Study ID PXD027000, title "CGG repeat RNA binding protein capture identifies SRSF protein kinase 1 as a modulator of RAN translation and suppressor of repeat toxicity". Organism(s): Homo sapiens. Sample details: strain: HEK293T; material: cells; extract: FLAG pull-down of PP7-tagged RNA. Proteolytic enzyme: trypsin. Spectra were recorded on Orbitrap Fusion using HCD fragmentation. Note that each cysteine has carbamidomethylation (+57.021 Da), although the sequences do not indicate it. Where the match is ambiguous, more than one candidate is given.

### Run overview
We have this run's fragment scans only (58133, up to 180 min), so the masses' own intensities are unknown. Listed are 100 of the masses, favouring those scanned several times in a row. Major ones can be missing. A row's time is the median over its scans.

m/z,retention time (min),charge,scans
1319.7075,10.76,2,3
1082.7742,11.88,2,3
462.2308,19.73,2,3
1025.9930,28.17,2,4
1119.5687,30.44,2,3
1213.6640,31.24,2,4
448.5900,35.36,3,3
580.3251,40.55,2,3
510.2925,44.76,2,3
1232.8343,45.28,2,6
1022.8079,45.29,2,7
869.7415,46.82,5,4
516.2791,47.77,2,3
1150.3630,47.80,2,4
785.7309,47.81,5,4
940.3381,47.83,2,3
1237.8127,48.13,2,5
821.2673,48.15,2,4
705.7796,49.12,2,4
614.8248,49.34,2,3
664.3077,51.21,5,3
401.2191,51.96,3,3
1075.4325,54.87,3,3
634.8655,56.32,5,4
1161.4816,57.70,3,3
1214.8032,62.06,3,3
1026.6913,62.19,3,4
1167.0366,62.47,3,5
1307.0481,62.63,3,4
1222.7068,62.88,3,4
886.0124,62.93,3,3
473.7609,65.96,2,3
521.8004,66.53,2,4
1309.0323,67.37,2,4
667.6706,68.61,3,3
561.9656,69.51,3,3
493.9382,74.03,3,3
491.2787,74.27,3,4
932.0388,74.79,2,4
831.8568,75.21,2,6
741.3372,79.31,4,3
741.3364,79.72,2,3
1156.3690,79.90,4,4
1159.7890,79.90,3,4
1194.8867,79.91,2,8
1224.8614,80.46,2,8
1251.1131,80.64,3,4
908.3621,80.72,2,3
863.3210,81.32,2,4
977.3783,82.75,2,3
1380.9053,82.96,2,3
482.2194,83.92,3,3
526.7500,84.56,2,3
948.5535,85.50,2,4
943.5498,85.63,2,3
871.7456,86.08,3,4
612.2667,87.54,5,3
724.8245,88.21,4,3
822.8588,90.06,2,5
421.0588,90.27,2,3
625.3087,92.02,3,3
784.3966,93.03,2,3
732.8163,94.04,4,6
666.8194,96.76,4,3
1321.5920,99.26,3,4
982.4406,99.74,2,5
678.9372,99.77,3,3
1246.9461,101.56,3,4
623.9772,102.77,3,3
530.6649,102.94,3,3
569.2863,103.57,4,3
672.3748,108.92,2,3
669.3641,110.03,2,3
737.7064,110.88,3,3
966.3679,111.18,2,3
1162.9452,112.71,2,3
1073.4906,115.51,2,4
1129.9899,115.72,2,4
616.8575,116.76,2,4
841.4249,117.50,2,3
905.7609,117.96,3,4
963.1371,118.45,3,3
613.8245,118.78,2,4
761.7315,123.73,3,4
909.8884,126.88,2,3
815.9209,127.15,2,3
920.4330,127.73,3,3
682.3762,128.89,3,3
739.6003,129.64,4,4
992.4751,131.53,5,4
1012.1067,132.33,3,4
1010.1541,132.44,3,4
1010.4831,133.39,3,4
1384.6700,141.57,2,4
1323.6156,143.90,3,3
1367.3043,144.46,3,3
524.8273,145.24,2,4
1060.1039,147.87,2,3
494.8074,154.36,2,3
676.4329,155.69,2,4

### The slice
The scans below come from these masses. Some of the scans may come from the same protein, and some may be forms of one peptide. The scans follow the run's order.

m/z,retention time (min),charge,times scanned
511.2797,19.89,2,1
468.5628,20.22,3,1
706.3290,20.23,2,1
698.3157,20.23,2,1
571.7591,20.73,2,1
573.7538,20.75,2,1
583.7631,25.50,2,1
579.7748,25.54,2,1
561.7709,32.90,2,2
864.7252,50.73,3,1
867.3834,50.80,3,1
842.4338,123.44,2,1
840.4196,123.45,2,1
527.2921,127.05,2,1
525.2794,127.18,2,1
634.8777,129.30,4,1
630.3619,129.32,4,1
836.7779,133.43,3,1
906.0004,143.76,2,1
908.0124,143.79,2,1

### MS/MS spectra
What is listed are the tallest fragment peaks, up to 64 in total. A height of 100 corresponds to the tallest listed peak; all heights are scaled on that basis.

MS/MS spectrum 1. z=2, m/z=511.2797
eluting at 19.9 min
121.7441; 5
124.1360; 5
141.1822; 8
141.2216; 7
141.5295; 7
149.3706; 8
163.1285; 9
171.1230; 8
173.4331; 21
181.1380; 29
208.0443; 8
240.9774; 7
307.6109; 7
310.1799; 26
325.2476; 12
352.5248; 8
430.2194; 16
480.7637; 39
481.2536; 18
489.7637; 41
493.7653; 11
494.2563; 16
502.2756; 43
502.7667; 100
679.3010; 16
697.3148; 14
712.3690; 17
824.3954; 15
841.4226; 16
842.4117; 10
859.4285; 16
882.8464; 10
Putative peptide: R(+6.02)R(+6.02)EEEER(+6.02)
Certainty: high
Alternatives: -
Peaks accounted for: {"y1-H2O": 163.1285, "y1": 181.1380, "y2": 310.1799, "b2": 325.2476, "y6(2+)": 430.2194, "prec-H2O(2+)": 502.2756, "prec-NH3(2+)": 502.7667, "y5-H2O": 679.3010, "y5": 697.3148, "b5": 712.3690, "b6-NH3": 824.3954, "b6": 841.4226, "y6-NH3": 842.4117, "y6": 859.4285}

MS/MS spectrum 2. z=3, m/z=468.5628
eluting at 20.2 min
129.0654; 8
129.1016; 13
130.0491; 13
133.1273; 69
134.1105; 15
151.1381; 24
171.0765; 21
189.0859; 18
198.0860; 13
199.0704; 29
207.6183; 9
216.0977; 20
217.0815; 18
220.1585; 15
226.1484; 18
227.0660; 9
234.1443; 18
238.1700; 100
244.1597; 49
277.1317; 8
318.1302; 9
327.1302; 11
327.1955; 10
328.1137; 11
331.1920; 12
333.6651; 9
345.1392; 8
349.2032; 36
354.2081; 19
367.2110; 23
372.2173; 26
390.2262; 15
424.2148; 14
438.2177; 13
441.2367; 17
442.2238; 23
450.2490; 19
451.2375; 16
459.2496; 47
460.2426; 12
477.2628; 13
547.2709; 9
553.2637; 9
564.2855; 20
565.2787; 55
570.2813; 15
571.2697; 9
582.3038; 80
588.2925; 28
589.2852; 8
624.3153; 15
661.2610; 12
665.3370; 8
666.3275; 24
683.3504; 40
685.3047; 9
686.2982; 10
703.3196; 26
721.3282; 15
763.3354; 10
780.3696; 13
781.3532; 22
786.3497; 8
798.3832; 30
Putative peptide: EK(+4.03)QSEDTNTESK(+4.03)
Certainty: very high
Alternatives: -
Peaks accounted for: {"y1-H2O": 133.1273, "y1-NH3": 134.1105, "y1": 151.1381, "int(SE-CO)": 189.0859, "int(QS-H2O)": 198.0860, "int(SE-H2O)": 199.0704, "int(QS)": 216.0977, "int(SE)": 217.0815, "y2-H2O": 220.1585, "y2": 238.1700, "b2-H2O": 244.1597, "int(TES)": 318.1302, "int(QSE-H2O)": 327.1302, "y6-NH3(2+)": 333.6651, "int(QSE)": 345.1392, "y3-H2O": 349.2032, "y3": 367.2110, "b3-H2O": 372.2173, "b3": 390.2262, "y4-H2O": 450.2490, "y4-NH3": 451.2375, "b4-H2O": 459.2496, "b4-NH3": 460.2426, "b4": 477.2628, "y5-H2O": 564.2855, "y5-NH3": 565.2787, "y5": 582.3038, "b5-H2O": 588.2925, "b5-NH3": 589.2852, "y6-H2O": 665.3370, "y6-NH3": 666.3275, "y6": 683.3504, "b6-H2O": 703.3196, "b6": 721.3282, "y7-H2O": 780.3696, "y7-NH3": 781.3532, "y7": 798.3832}

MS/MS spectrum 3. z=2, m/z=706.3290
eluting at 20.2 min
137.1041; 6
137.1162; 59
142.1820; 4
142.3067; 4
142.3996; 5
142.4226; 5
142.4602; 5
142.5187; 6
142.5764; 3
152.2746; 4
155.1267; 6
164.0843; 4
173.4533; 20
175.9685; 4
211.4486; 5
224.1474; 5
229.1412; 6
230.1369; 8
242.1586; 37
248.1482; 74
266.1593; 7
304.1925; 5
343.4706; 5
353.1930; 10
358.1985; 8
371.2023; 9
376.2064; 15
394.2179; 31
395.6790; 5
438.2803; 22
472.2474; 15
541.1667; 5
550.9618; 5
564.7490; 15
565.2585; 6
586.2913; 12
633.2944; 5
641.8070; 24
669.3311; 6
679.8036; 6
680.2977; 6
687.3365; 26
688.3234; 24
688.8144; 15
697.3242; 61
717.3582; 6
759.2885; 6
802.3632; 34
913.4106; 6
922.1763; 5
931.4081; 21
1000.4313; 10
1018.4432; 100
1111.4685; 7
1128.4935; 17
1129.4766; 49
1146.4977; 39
Putative peptide: EK(+8.01)QSEDTNTESK(+8.01)
Certainty: very high
Alternatives: -
Peaks accounted for: {"y1-H2O": 137.1162, "y1": 155.1267, "y2-H2O": 224.1474, "y2": 242.1586, "b2-H2O": 248.1482, "b2": 266.1593, "y3-H2O": 353.1930, "y3": 371.2023, "b3-H2O": 376.2064, "b3": 394.2179, "y4": 472.2474, "y10-H2O(2+)": 564.7490, "y5": 586.2913, "y11-NH3(2+)": 633.2944, "y11(2+)": 641.8070, "y6-H2O": 669.3311, "y6": 687.3365, "prec-H2O(2+)": 697.3242, "y7": 802.3632, "y8-H2O": 913.4106, "y8": 931.4081, "y9-H2O": 1000.4313, "y9": 1018.4432, "y10-H2O": 1128.4935, "y10-NH3": 1129.4766, "y10": 1146.4977}

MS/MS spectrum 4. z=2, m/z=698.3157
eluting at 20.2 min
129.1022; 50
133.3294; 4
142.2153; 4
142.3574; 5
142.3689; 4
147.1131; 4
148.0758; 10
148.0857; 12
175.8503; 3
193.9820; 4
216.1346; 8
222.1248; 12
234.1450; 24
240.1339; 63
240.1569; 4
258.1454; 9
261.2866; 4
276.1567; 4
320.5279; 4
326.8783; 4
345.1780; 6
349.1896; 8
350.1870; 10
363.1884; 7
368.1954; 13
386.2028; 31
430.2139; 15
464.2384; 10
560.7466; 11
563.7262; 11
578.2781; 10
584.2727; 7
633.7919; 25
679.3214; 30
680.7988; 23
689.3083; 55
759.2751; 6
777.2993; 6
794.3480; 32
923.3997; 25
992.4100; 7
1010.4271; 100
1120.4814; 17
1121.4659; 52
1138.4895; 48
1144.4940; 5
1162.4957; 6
Putative peptide: EKQSEDTNTESK
Certainty: very high
Alternatives: -
Peaks accounted for: {"y1-H2O": 129.1022, "y1": 147.1131, "y2-H2O": 216.1346, "y2": 234.1450, "b2-H2O": 240.1339, "b2": 258.1454, "y3-H2O": 345.1780, "y3": 363.1884, "b3-H2O": 368.1954, "b3": 386.2028, "y4": 464.2384, "y10-H2O(2+)": 560.7466, "y5": 578.2781, "b5-H2O": 584.2727, "y11(2+)": 633.7919, "y6": 679.3214, "prec-H2O(2+)": 689.3083, "y7": 794.3480, "y8": 923.3997, "y9-H2O": 992.4100, "y9": 1010.4271, "y10-H2O": 1120.4814, "y10-NH3": 1121.4659, "y10": 1138.4895, "b10-H2O": 1144.4940, "b10": 1162.4957}

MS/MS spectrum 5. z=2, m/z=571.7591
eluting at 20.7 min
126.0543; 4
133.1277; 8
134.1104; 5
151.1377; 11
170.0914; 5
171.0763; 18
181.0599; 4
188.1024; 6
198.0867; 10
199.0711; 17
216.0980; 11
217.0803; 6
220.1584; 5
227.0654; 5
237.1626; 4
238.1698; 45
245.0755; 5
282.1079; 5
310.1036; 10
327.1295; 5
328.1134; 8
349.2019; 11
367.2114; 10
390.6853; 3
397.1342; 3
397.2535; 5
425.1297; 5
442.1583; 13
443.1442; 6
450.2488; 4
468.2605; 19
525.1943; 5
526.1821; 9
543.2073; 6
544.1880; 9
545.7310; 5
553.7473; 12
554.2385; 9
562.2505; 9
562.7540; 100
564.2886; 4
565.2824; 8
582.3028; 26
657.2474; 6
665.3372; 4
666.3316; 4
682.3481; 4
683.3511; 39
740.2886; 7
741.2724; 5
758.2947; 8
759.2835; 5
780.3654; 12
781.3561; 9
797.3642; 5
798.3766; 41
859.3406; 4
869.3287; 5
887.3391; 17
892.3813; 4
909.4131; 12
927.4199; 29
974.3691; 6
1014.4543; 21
Relative to scan 2, the neutral mass is about 261.16 Da lighter. The peaks in common include scan 2's y1, y2, y3, y5, y6 and y7. Moved by the same mass: that scan's b4 to 216.0980 (b2 here).
Putative peptide: QSEDTNTESK(+4.03)
Certainty: very high
Alternatives: -
Peaks accounted for: {"y1-H2O": 133.1277, "y1-NH3": 134.1104, "y1": 151.1377, "a2": 188.1024, "b2-H2O": 198.0867, "b2-NH3": 199.0711, "b2": 216.0980, "int(SE)": 217.0803, "y2-H2O": 220.1584, "int(ED-H2O)": 227.0654, "y2": 238.1698, "int(ED)": 245.0755, "b3-H2O": 327.1295, "b3-NH3": 328.1134, "y3-H2O": 349.2019, "y3": 367.2114, "y7-H2O(2+)": 390.6853, "b4-H2O": 442.1583, "b4-NH3": 443.1442, "y4-H2O": 450.2488, "y4": 468.2605, "b5-H2O": 543.2073, "b5-NH3": 544.1880, "prec-H2O(2+)": 562.7540, "y5-H2O": 564.2886, "y5": 582.3028, "b6-H2O": 657.2474, "y6-H2O": 665.3372, "y6": 683.3511, "b7-H2O": 758.2947, "b7-NH3": 759.2835, "y7-H2O": 780.3654, "y7-NH3": 781.3561, "y7": 798.3766, "b8-H2O": 887.3391, "y8-H2O": 909.4131, "y8": 927.4199, "b9-H2O": 974.3691, "y9": 1014.4543}

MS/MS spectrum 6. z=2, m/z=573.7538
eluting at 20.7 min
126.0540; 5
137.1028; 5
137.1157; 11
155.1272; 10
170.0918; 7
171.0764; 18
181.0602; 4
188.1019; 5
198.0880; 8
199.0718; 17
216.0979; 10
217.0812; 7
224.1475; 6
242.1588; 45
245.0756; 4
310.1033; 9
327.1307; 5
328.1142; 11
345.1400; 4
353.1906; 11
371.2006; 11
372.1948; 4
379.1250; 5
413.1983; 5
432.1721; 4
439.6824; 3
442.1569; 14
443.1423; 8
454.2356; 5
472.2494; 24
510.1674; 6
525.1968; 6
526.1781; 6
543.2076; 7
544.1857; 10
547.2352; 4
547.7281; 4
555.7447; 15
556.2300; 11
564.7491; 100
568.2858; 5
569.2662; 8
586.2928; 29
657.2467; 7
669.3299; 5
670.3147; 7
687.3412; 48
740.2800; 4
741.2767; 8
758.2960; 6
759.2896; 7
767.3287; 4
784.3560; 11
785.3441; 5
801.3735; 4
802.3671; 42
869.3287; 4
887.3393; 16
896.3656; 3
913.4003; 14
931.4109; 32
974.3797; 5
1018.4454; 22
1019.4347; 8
Against scan 3, this peptide measures about 265.15 Da lighter. Recurring here: that scan's y2, y3, y4, y5, y6, y7, y8 and y9.
Putative peptide: QSEDTNTESK(+8.01)
Certainty: very high
Alternatives: -
Peaks accounted for: {"y1-H2O": 137.1157, "y1": 155.1272, "a2": 188.1019, "b2-H2O": 198.0880, "b2-NH3": 199.0718, "b2": 216.0979, "int(SE)": 217.0812, "y2-H2O": 224.1475, "y2": 242.1588, "int(ED)": 245.0756, "b3-H2O": 327.1307, "b3-NH3": 328.1142, "b3": 345.1400, "y3-H2O": 353.1906, "y3": 371.2006, "int(DTNT)": 432.1721, "b4-H2O": 442.1569, "b4-NH3": 443.1423, "y4-H2O": 454.2356, "y4": 472.2494, "b5-H2O": 543.2076, "b5-NH3": 544.1857, "prec-H2O(2+)": 564.7491, "y5-H2O": 568.2858, "y5-NH3": 569.2662, "y5": 586.2928, "b6-H2O": 657.2467, "y6-H2O": 669.3299, "y6-NH3": 670.3147, "y6": 687.3412, "b7-H2O": 758.2960, "y7-H2O": 784.3560, "y7-NH3": 785.3441, "y7": 802.3671, "b8-H2O": 887.3393, "y8-H2O": 913.4003, "y8": 931.4109, "y9": 1018.4454}

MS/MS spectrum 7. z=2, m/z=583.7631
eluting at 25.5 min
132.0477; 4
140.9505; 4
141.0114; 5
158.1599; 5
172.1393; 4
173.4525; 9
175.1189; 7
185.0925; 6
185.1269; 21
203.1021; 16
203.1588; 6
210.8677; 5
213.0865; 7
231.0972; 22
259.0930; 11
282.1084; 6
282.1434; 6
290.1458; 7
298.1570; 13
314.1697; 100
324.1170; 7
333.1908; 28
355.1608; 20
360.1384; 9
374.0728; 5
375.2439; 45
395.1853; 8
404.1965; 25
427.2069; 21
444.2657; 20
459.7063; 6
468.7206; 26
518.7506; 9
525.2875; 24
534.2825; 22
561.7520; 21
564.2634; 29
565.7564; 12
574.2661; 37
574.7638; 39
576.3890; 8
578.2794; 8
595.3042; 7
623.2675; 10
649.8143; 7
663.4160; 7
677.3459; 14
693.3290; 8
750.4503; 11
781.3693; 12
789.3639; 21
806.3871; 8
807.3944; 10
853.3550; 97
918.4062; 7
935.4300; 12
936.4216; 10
Putative peptide: TEEPDR(+10.01)DER(+10.01)
Certainty: very high
Alternatives: -
Peaks accounted for: {"y1": 185.1269, "a2": 203.1021, "b2-H2O": 213.0865, "b2": 231.0972, "int(EE)": 259.0930, "int(DR(+10.01))": 282.1434, "y4(2+)": 298.1570, "y2": 314.1697, "b3": 360.1384, "y6-H2O(2+)": 395.1853, "y6(2+)": 404.1965, "y7-H2O(2+)": 459.7063, "y7(2+)": 468.7206, "prec-H2O(2+)": 574.7638, "y4-NH3": 578.2794, "y4": 595.3042, "int(PDR(+10.01)DE)": 623.2675, "y6-H2O": 789.3639, "y6": 807.3944, "b7": 853.3550, "y7-H2O": 918.4062, "y7": 936.4216}

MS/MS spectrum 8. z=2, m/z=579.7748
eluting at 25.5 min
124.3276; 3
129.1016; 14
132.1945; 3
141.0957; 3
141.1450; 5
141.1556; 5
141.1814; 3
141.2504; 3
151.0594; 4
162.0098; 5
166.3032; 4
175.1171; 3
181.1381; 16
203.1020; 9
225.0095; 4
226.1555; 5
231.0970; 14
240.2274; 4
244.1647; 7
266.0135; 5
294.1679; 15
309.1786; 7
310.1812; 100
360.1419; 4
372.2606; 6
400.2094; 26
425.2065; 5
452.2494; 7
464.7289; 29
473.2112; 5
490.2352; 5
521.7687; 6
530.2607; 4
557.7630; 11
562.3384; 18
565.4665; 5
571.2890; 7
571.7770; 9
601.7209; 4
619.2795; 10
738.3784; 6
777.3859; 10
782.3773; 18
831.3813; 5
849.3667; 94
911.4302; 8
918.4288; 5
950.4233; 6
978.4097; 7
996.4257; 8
Relative to scan 7, this peptide measures about 7.98 Da lighter. Recurring here: scan 7's b2 and b3. Moved by the same mass, divided by the ion's charge: that scan's y4(2+) to 294.1679, y6(2+) to 400.2094, y7(2+) to 464.7289.
Putative peptide: TEEPDR(+6.02)DER(+6.02)
Certainty: very high
Alternatives: -
Peaks accounted for: {"y1": 181.1381, "a2": 203.1020, "b2": 231.0970, "y4(2+)": 294.1679, "y2": 310.1812, "b3": 360.1419, "y6(2+)": 400.2094, "y3": 425.2065, "y7(2+)": 464.7289, "int(PDR(+6.02)D)": 490.2352, "int(PDR(+6.02)DE)": 619.2795, "y6-NH3": 782.3773, "b7": 849.3667, "y7-NH3": 911.4302, "b8": 978.4097}

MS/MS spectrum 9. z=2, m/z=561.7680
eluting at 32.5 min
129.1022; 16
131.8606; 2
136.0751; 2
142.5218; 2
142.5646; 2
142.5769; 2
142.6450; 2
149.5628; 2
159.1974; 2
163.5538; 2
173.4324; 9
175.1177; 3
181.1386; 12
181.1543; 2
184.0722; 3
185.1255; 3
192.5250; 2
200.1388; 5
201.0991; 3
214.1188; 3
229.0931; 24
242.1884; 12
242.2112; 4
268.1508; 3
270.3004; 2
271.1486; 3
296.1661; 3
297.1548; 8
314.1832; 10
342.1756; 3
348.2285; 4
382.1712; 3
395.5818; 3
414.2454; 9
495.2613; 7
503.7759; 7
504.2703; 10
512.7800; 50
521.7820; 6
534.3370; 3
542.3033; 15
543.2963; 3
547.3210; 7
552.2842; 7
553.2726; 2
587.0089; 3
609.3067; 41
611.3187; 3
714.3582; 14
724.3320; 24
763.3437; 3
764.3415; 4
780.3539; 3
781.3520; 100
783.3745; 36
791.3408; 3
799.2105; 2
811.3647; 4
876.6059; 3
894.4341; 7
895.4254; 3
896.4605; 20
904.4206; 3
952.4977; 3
Putative peptide: GGNIGDGGGAADR(+6.02)
Certainty: high
Alternatives: -
Peaks accounted for: {"y1": 181.1386, "a3": 201.0991, "b3": 229.0931, "y2": 296.1661, "a4": 314.1832, "b4": 342.1756, "b5-NH3": 382.1712, "y5": 495.2613, "y6": 552.2842, "y7": 609.3067, "y8": 724.3320, "y9-H2O": 763.3437, "y9": 781.3520, "y10": 894.4341}

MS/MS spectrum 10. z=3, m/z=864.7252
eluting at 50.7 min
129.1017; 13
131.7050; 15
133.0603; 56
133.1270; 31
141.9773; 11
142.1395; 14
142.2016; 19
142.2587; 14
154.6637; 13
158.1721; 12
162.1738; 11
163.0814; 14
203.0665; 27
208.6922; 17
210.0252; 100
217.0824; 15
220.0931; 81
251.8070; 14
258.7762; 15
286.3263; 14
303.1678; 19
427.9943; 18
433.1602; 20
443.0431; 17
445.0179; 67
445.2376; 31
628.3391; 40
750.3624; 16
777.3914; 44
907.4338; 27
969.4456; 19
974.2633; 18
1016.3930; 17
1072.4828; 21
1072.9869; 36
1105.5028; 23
Putative peptide: ESDTK(+4.03)NEVNGTSEDIK(+4.03)SEGDTQSN
Certainty: high
Alternatives: -
Peaks accounted for: {"y1": 133.0603, "y2-NH3": 203.0665, "b2": 217.0824, "y2": 220.0931, "b4": 433.1602, "b8": 907.4338, "y9": 969.4456, "b20(2+)": 1072.4828, "b20(2+) M+1": 1072.9869}

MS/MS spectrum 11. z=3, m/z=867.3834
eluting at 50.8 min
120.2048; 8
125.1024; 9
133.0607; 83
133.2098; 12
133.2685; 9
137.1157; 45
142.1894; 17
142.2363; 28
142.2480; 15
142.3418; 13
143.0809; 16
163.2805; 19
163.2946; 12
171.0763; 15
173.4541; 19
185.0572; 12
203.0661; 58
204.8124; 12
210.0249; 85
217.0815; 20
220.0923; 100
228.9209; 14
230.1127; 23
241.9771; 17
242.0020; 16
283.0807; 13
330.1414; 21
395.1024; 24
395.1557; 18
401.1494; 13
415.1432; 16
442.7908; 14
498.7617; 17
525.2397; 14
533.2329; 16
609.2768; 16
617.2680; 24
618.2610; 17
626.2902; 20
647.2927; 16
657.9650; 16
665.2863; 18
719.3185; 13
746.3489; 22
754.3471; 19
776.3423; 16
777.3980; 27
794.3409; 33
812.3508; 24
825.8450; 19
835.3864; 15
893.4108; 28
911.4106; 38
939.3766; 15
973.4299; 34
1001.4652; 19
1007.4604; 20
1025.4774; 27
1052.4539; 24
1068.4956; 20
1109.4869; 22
Relative to scan 10, the neutral mass is about 7.97 Da heavier. Shared peaks include scan 10's b2, y1 and y2.
Putative peptide: ESDTK(+8.01)NEVNGTSEDIK(+8.01)SEGDTQSN
Certainty: high
Alternatives: -
Peaks accounted for: {"y1": 133.0607, "y2-NH3": 203.0661, "b2": 217.0815, "y2": 220.0923, "y3-H2O": 330.1414, "b4-H2O": 415.1432, "b10-NH3(2+)": 533.2329, "b7-H2O": 794.3409, "b7": 812.3508, "b8-H2O": 893.4108, "b8": 911.4106, "y9": 973.4299, "y10-H2O": 1068.4956}

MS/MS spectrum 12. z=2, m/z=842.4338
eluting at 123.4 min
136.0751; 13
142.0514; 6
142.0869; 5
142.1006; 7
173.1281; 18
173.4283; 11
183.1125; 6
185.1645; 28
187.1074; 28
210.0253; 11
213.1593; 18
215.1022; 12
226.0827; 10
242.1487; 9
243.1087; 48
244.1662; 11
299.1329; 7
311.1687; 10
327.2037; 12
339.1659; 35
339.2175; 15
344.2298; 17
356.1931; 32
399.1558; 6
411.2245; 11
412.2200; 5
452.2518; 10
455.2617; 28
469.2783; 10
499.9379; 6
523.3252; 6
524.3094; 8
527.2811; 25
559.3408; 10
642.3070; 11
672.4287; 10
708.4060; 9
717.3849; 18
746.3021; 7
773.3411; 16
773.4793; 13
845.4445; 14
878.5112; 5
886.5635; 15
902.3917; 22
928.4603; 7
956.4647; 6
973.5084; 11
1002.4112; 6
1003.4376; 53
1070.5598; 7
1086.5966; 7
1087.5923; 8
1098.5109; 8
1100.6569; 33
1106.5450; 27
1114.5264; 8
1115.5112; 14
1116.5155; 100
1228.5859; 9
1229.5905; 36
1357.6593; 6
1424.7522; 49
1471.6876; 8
Putative peptide: VINQILTEMDGMSTK(+4.03)
Certainty: very high
Alternatives: -
Peaks accounted for: {"a2": 185.1645, "b2": 213.1593, "b3": 327.2037, "y3": 339.2175, "int(INQ)": 356.1931, "y4-H2O": 452.2518, "b4": 455.2617, "int(INQI)": 469.2783, "y5": 527.2811, "y6": 642.3070, "y7": 773.3411, "y8": 902.3917, "y9": 1003.4376, "y10-H2O": 1098.5109, "y10": 1116.5155, "y11": 1229.5905, "y12": 1357.6593, "y13": 1471.6876}

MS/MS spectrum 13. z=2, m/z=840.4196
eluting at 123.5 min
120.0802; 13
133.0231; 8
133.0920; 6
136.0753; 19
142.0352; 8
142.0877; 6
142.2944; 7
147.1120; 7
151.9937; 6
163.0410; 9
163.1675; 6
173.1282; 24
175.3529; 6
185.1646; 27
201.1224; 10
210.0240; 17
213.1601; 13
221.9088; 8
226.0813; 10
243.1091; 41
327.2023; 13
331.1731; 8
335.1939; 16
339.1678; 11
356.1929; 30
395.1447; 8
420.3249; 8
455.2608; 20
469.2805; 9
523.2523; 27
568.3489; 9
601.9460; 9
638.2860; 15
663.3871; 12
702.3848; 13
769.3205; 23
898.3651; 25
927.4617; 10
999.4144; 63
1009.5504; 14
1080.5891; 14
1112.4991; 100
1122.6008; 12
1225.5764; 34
Against scan 12, the neutral mass is about 4.03 Da lighter. The peaks in common include scan 12's b2, b3 and b4. Shifted by that mass: scan 12's y3 to 335.1939, y5 to 523.2523, y6 to 638.2860, y7 to 769.3205, y8 to 898.3651.
Putative peptide: VINQILTEMDGMSTK
Certainty: very high
Alternatives: -
Peaks accounted for: {"y1": 147.1120, "a2": 185.1646, "b2": 213.1601, "int(NQ)": 243.1091, "b3": 327.2023, "y3": 335.1939, "int(INQ)": 356.1929, "b4": 455.2608, "int(INQI)": 469.2805, "y5": 523.2523, "b5": 568.3489, "y6": 638.2860, "y7": 769.3205, "y8": 898.3651, "y9": 999.4144, "y10": 1112.4991, "y11": 1225.5764}

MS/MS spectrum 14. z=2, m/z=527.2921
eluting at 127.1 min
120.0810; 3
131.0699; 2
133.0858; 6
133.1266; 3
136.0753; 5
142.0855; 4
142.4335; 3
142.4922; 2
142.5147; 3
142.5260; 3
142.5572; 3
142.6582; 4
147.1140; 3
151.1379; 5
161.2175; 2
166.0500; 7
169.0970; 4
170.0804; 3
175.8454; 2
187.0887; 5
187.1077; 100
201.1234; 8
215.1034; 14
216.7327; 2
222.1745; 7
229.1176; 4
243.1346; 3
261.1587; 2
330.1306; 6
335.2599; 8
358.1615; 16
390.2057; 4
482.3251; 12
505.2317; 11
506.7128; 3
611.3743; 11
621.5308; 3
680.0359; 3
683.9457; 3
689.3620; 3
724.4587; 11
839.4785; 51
Putative peptide: DVDLEFLAK(+4.03)
Certainty: very high
Alternatives: -
Peaks accounted for: {"imm F": 120.0810, "y1-H2O": 133.1266, "y1": 151.1379, "a2": 187.1077, "int(DL-CO)": 201.1234, "b2": 215.1034, "y2": 222.1745, "int(DL)": 229.1176, "int(LE)": 243.1346, "int(FL)": 261.1587, "b3": 330.1306, "y3": 335.2599, "int(DLE)": 358.1615, "int(LEF)": 390.2057, "y4": 482.3251, "int(DLEF)": 505.2317, "y5": 611.3743, "y6": 724.4587, "y7": 839.4785}

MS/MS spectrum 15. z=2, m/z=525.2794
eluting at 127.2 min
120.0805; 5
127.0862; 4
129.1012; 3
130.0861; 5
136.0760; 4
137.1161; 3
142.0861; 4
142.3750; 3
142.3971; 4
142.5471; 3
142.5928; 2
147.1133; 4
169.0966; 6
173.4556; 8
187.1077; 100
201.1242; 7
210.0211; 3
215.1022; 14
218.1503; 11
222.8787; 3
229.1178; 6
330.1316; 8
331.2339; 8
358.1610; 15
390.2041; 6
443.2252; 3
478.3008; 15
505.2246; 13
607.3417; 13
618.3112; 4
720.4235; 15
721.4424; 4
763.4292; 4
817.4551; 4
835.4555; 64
Against scan 14, the neutral mass is about 4.03 Da lighter. Recurring here: that scan's b2 and b3. Shifted by that mass: that scan's y1 to 147.1133, y2 to 218.1503, y3 to 331.2339, y4 to 478.3008, y5 to 607.3417.
Putative peptide: DVDLEFLAK
Certainty: very high
Alternatives: -
Peaks accounted for: {"imm F": 120.0805, "y1-H2O": 129.1012, "y1-NH3": 130.0861, "y1": 147.1133, "a2": 187.1077, "y2-NH3": 201.1242, "b2": 215.1022, "y2": 218.1503, "int(DL)": 229.1178, "b3": 330.1316, "y3": 331.2339, "int(DLE)": 358.1610, "int(LEF)": 390.2041, "y4": 478.3008, "y5": 607.3417, "y6": 720.4235, "y7-H2O": 817.4551, "y7": 835.4555}

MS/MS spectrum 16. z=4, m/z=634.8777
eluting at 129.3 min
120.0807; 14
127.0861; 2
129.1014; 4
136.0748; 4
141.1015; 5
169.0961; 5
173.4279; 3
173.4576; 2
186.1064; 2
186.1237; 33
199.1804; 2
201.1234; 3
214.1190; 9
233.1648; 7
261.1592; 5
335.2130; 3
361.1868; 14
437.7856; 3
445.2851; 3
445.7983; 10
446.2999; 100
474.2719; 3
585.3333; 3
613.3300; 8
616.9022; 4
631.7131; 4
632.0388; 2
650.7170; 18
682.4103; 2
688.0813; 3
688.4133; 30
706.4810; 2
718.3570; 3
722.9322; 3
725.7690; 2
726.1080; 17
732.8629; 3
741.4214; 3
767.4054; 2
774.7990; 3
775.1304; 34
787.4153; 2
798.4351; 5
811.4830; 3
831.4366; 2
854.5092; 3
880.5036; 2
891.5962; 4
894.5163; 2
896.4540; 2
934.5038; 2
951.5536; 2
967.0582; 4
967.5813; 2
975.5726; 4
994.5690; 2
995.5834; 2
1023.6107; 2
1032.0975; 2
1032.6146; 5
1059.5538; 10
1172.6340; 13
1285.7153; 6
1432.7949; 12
Putative peptide: NVFIIGATNR(+6.02)PDIIDPAILR(+6.02)PGR(+6.02)
Certainty: high
Alternatives: -
Peaks accounted for: {"imm F": 120.0807, "int(PA-CO)": 141.1015, "int(PA)": 169.0961, "a2": 186.1237, "b2": 214.1190, "int(FI-CO)": 233.1648, "int(FI)": 261.1592, "y3": 335.2130, "b3": 361.1868, "y8-NH3(2+)": 437.7856, "y8(2+)": 446.2999, "b4": 474.2719, "y11(2+)": 616.9022, "y17(3+)": 631.7131, "y18(3+)": 650.7170, "y19(3+)": 688.4133, "y6-NH3": 706.4810, "y13(2+)": 722.9322, "y20(3+)": 726.1080, "y21(3+)": 775.1304, "y8": 891.5962, "y18-NH3(2+)": 967.0582, "y18(2+)": 975.5726, "y19-NH3(2+)": 1023.6107}

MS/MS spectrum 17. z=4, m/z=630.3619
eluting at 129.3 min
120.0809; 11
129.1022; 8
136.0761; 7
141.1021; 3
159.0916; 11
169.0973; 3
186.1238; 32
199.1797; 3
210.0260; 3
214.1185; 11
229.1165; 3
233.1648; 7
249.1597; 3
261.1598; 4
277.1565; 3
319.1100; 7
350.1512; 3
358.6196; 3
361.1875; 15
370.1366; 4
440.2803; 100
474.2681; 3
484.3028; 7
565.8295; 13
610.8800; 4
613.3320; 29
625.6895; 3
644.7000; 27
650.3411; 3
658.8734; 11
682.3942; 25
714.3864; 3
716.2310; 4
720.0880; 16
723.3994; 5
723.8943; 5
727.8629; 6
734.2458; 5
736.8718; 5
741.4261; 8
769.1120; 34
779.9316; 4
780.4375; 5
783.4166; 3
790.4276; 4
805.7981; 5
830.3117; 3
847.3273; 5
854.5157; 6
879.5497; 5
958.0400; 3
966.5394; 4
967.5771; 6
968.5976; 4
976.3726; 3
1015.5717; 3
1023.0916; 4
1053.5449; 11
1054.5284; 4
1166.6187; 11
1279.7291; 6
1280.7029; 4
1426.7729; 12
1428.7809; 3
Against scan 16, the neutral mass is about 18.06 Da lighter. The peaks in common include scan 16's b2, b3 and b4. Moved by the same mass, divided by the ion's charge: scan 16's y17(3+) to 625.6895, y18(2+) to 966.5394, y18(3+) to 644.7000, y19(3+) to 682.3942, y20(3+) to 720.0880.
Putative peptide: NVFIIGATNRPDIIDPAILRPGR
Certainty: high
Alternatives: -
Peaks accounted for: {"imm F": 120.0809, "int(PA-CO)": 141.1021, "int(PA)": 169.0973, "a2": 186.1238, "b2": 214.1185, "int(DI)": 229.1165, "int(FI-CO)": 233.1648, "int(FI)": 261.1598, "b3": 361.1875, "y8(2+)": 440.2803, "b4": 474.2681, "y11(2+)": 610.8800, "y17(3+)": 625.6895, "y18(3+)": 644.7000, "y19(3+)": 682.3942, "y20(3+)": 720.0880, "y21(3+)": 769.1120, "y8": 879.5497, "y18-NH3(2+)": 958.0400, "y18(2+)": 966.5394, "y19(2+)": 1023.0916, "b11-NH3": 1166.6187}

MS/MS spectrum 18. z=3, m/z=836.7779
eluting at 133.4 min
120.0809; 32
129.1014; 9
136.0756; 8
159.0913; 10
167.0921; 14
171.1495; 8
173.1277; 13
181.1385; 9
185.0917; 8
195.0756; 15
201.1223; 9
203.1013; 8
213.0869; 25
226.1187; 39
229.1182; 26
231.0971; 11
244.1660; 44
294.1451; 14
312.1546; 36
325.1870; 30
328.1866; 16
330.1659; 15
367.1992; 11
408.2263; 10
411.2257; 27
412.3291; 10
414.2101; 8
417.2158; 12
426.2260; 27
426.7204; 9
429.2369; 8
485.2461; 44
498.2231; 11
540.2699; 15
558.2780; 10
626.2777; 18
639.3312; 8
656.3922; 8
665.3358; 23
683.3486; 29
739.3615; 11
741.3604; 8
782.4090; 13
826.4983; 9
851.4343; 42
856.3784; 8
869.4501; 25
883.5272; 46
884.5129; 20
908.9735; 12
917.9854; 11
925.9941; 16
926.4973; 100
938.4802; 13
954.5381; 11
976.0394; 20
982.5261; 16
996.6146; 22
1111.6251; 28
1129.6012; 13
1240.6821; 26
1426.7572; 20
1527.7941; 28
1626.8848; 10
Putative peptide: ETVVEVPQVTWEDIGGLEDVK(+4.03)R(+6.02)
Certainty: very high
Alternatives: -
Peaks accounted for: {"imm W": 159.0913, "int(TV-CO)": 173.1277, "y1": 181.1385, "int(TV)": 201.1223, "a2": 203.1013, "b2-H2O": 213.0869, "int(PQ)": 226.1187, "int(VE)": 229.1182, "b2": 231.0971, "b3-H2O": 312.1546, "int(VPQ)": 325.1870, "int(VVE)": 328.1866, "b3": 330.1659, "b4-H2O": 411.2257, "y3": 412.3291, "b4": 429.2369, "b5-H2O": 540.2699, "b5": 558.2780, "b6-H2O": 639.3312, "y5": 656.3922, "int(PQVTWE)": 741.3604, "y7": 826.4983, "y15-NH3(2+)": 869.4501, "y8": 883.5272, "y16-NH3(2+)": 917.9854, "y16(2+)": 926.4973, "y17(2+)": 976.0394, "y9": 996.6146, "y10": 1111.6251, "y11": 1240.6821, "y12": 1426.7572, "y13": 1527.7941, "y14": 1626.8848}

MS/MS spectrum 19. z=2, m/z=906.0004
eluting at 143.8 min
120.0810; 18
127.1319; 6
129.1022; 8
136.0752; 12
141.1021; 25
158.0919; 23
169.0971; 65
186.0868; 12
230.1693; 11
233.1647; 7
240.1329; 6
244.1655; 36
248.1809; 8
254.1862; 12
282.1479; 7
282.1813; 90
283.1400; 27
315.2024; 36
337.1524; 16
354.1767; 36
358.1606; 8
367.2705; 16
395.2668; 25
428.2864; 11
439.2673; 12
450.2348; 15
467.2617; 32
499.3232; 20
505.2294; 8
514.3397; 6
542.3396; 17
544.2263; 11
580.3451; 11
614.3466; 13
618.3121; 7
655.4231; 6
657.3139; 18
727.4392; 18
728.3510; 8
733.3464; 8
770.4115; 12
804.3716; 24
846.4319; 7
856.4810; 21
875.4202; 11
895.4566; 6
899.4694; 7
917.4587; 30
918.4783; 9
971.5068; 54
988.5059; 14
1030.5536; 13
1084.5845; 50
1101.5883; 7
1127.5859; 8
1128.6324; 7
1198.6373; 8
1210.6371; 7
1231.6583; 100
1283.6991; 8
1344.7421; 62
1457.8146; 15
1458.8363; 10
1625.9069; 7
Putative peptide: NAPAIIFIDELDAIAPK
Certainty: very high
Alternatives: -
Peaks accounted for: {"imm F": 120.0810, "y1-H2O": 129.1022, "int(AP-CO)": 141.1021, "a2": 158.0919, "int(AP)": 169.0971, "b2": 186.0868, "int(APA)": 240.1329, "y2": 244.1655, "int(PAI)": 282.1813, "b3": 283.1400, "y3": 315.2024, "b4-NH3": 337.1524, "b4": 354.1767, "int(IDE)": 358.1606, "int(PAII)": 395.2668, "y4": 428.2864, "a5": 439.2673, "b5-NH3": 450.2348, "b5": 467.2617, "y5": 499.3232, "int(FIDE)": 505.2294, "b6": 580.3451, "y6": 614.3466, "y7": 727.4392, "y8": 856.4810, "y9": 971.5068, "y11": 1231.6583, "y12": 1344.7421, "y13": 1457.8146, "y15": 1625.9069}

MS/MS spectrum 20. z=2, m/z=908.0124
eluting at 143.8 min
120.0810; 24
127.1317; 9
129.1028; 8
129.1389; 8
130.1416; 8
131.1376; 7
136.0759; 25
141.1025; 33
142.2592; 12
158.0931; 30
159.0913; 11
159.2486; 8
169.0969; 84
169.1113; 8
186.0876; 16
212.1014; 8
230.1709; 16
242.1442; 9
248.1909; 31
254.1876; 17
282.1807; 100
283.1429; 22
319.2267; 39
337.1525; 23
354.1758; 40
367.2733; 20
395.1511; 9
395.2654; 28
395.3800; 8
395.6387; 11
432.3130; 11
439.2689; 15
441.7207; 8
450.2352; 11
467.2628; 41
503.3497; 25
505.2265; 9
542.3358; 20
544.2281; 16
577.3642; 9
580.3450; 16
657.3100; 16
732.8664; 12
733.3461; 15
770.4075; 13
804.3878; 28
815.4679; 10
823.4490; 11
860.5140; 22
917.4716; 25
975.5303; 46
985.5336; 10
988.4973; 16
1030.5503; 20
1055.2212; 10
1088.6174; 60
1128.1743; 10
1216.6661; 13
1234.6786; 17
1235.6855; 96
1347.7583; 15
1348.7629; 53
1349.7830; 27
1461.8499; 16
Relative to scan 19, the neutral mass is about 4.02 Da heavier. Shared peaks include that scan's b2, b3, b4, b5 and b6. Shifted by that mass: that scan's y2 to 248.1909, y3 to 319.2267, y4 to 432.3130, y5 to 503.3497, y8 to 860.5140.
Putative peptide: NAPAIIFIDELDAIAPK(+4.03)
Certainty: very high
Alternatives: -
Peaks accounted for: {"imm F": 120.0810, "int(AP-CO)": 141.1025, "a2": 158.0931, "int(AP)": 169.0969, "b2": 186.0876, "y2": 248.1909, "int(PAI)": 282.1807, "b3": 283.1429, "y3": 319.2267, "b4-NH3": 337.1525, "b4": 354.1758, "int(PAII)": 395.2654, "y4": 432.3130, "a5": 439.2689, "b5-NH3": 450.2352, "b5": 467.2628, "y5": 503.3497, "int(FIDE)": 505.2265, "int(PAIIF)": 542.3358, "b6": 580.3450, "y15(2+)": 815.4679, "y8": 860.5140, "y9": 975.5303, "y10": 1088.6174, "y11": 1235.6855, "y12": 1348.7629, "y13": 1461.8499}

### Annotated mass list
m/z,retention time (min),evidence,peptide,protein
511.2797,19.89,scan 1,R(+6.02)R(+6.02)EEEER(+6.02),LUC7L3 (or a close relative)
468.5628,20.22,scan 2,EK(+4.03)QSEDTNTESK(+4.03),LUC7L3
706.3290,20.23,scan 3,EK(+8.01)QSEDTNTESK(+8.01),LUC7L3
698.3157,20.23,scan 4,EKQSEDTNTESK,LUC7L3
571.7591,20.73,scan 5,QSEDTNTESK(+4.03),LUC7L3
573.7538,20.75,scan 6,QSEDTNTESK(+8.01),LUC7L3
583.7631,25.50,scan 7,TEEPDR(+10.01)DER(+10.01),LUC7L3
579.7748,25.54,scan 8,TEEPDR(+6.02)DER(+6.02),LUC7L3
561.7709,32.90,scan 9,GGNIGDGGGAADR(+6.02),VCP
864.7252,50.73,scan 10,ESDTK(+4.03)NEVNGTSEDIK(+4.03)SEGDTQSN,LUC7L3
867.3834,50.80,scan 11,ESDTK(+8.01)NEVNGTSEDIK(+8.01)SEGDTQSN,LUC7L3
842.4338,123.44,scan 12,VINQILTEMDGMSTK(+4.03),VCP
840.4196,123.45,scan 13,VINQILTEMDGMSTK,VCP
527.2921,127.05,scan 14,DVDLEFLAK(+4.03),VCP
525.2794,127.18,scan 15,DVDLEFLAK,VCP
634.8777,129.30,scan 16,NVFIIGATNR(+6.02)PDIIDPAILR(+6.02)PGR(+6.02),VCP
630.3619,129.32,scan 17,NVFIIGATNRPDIIDPAILRPGR,VCP
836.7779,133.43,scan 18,ETVVEVPQVTWEDIGGLEDVK(+4.03)R(+6.02),VCP
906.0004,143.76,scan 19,NAPAIIFIDELDAIAPK,VCP
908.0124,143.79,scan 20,NAPAIIFIDELDAIAPK(+4.03),VCP

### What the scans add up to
- Scans 1, 2, 3, 4, 5, 6, 7, 8, 10 and 11: 5 peptides of Luc7-like protein 3 (LUC7L3, O95232). These scans cover residues 238-246, 273-279 and 397-432 of its 432 residues. 1 of the peptides could also come from a close relative.
- Scans 9, 12, 13, 14, 15, 16, 17, 18, 19 and 20: 6 peptides of Transitional endoplasmic reticulum ATPase (VCP, P55072). These scans cover residues 296-312, 466-487, 587-614, 616-638 and 669-677 of its 806 residues.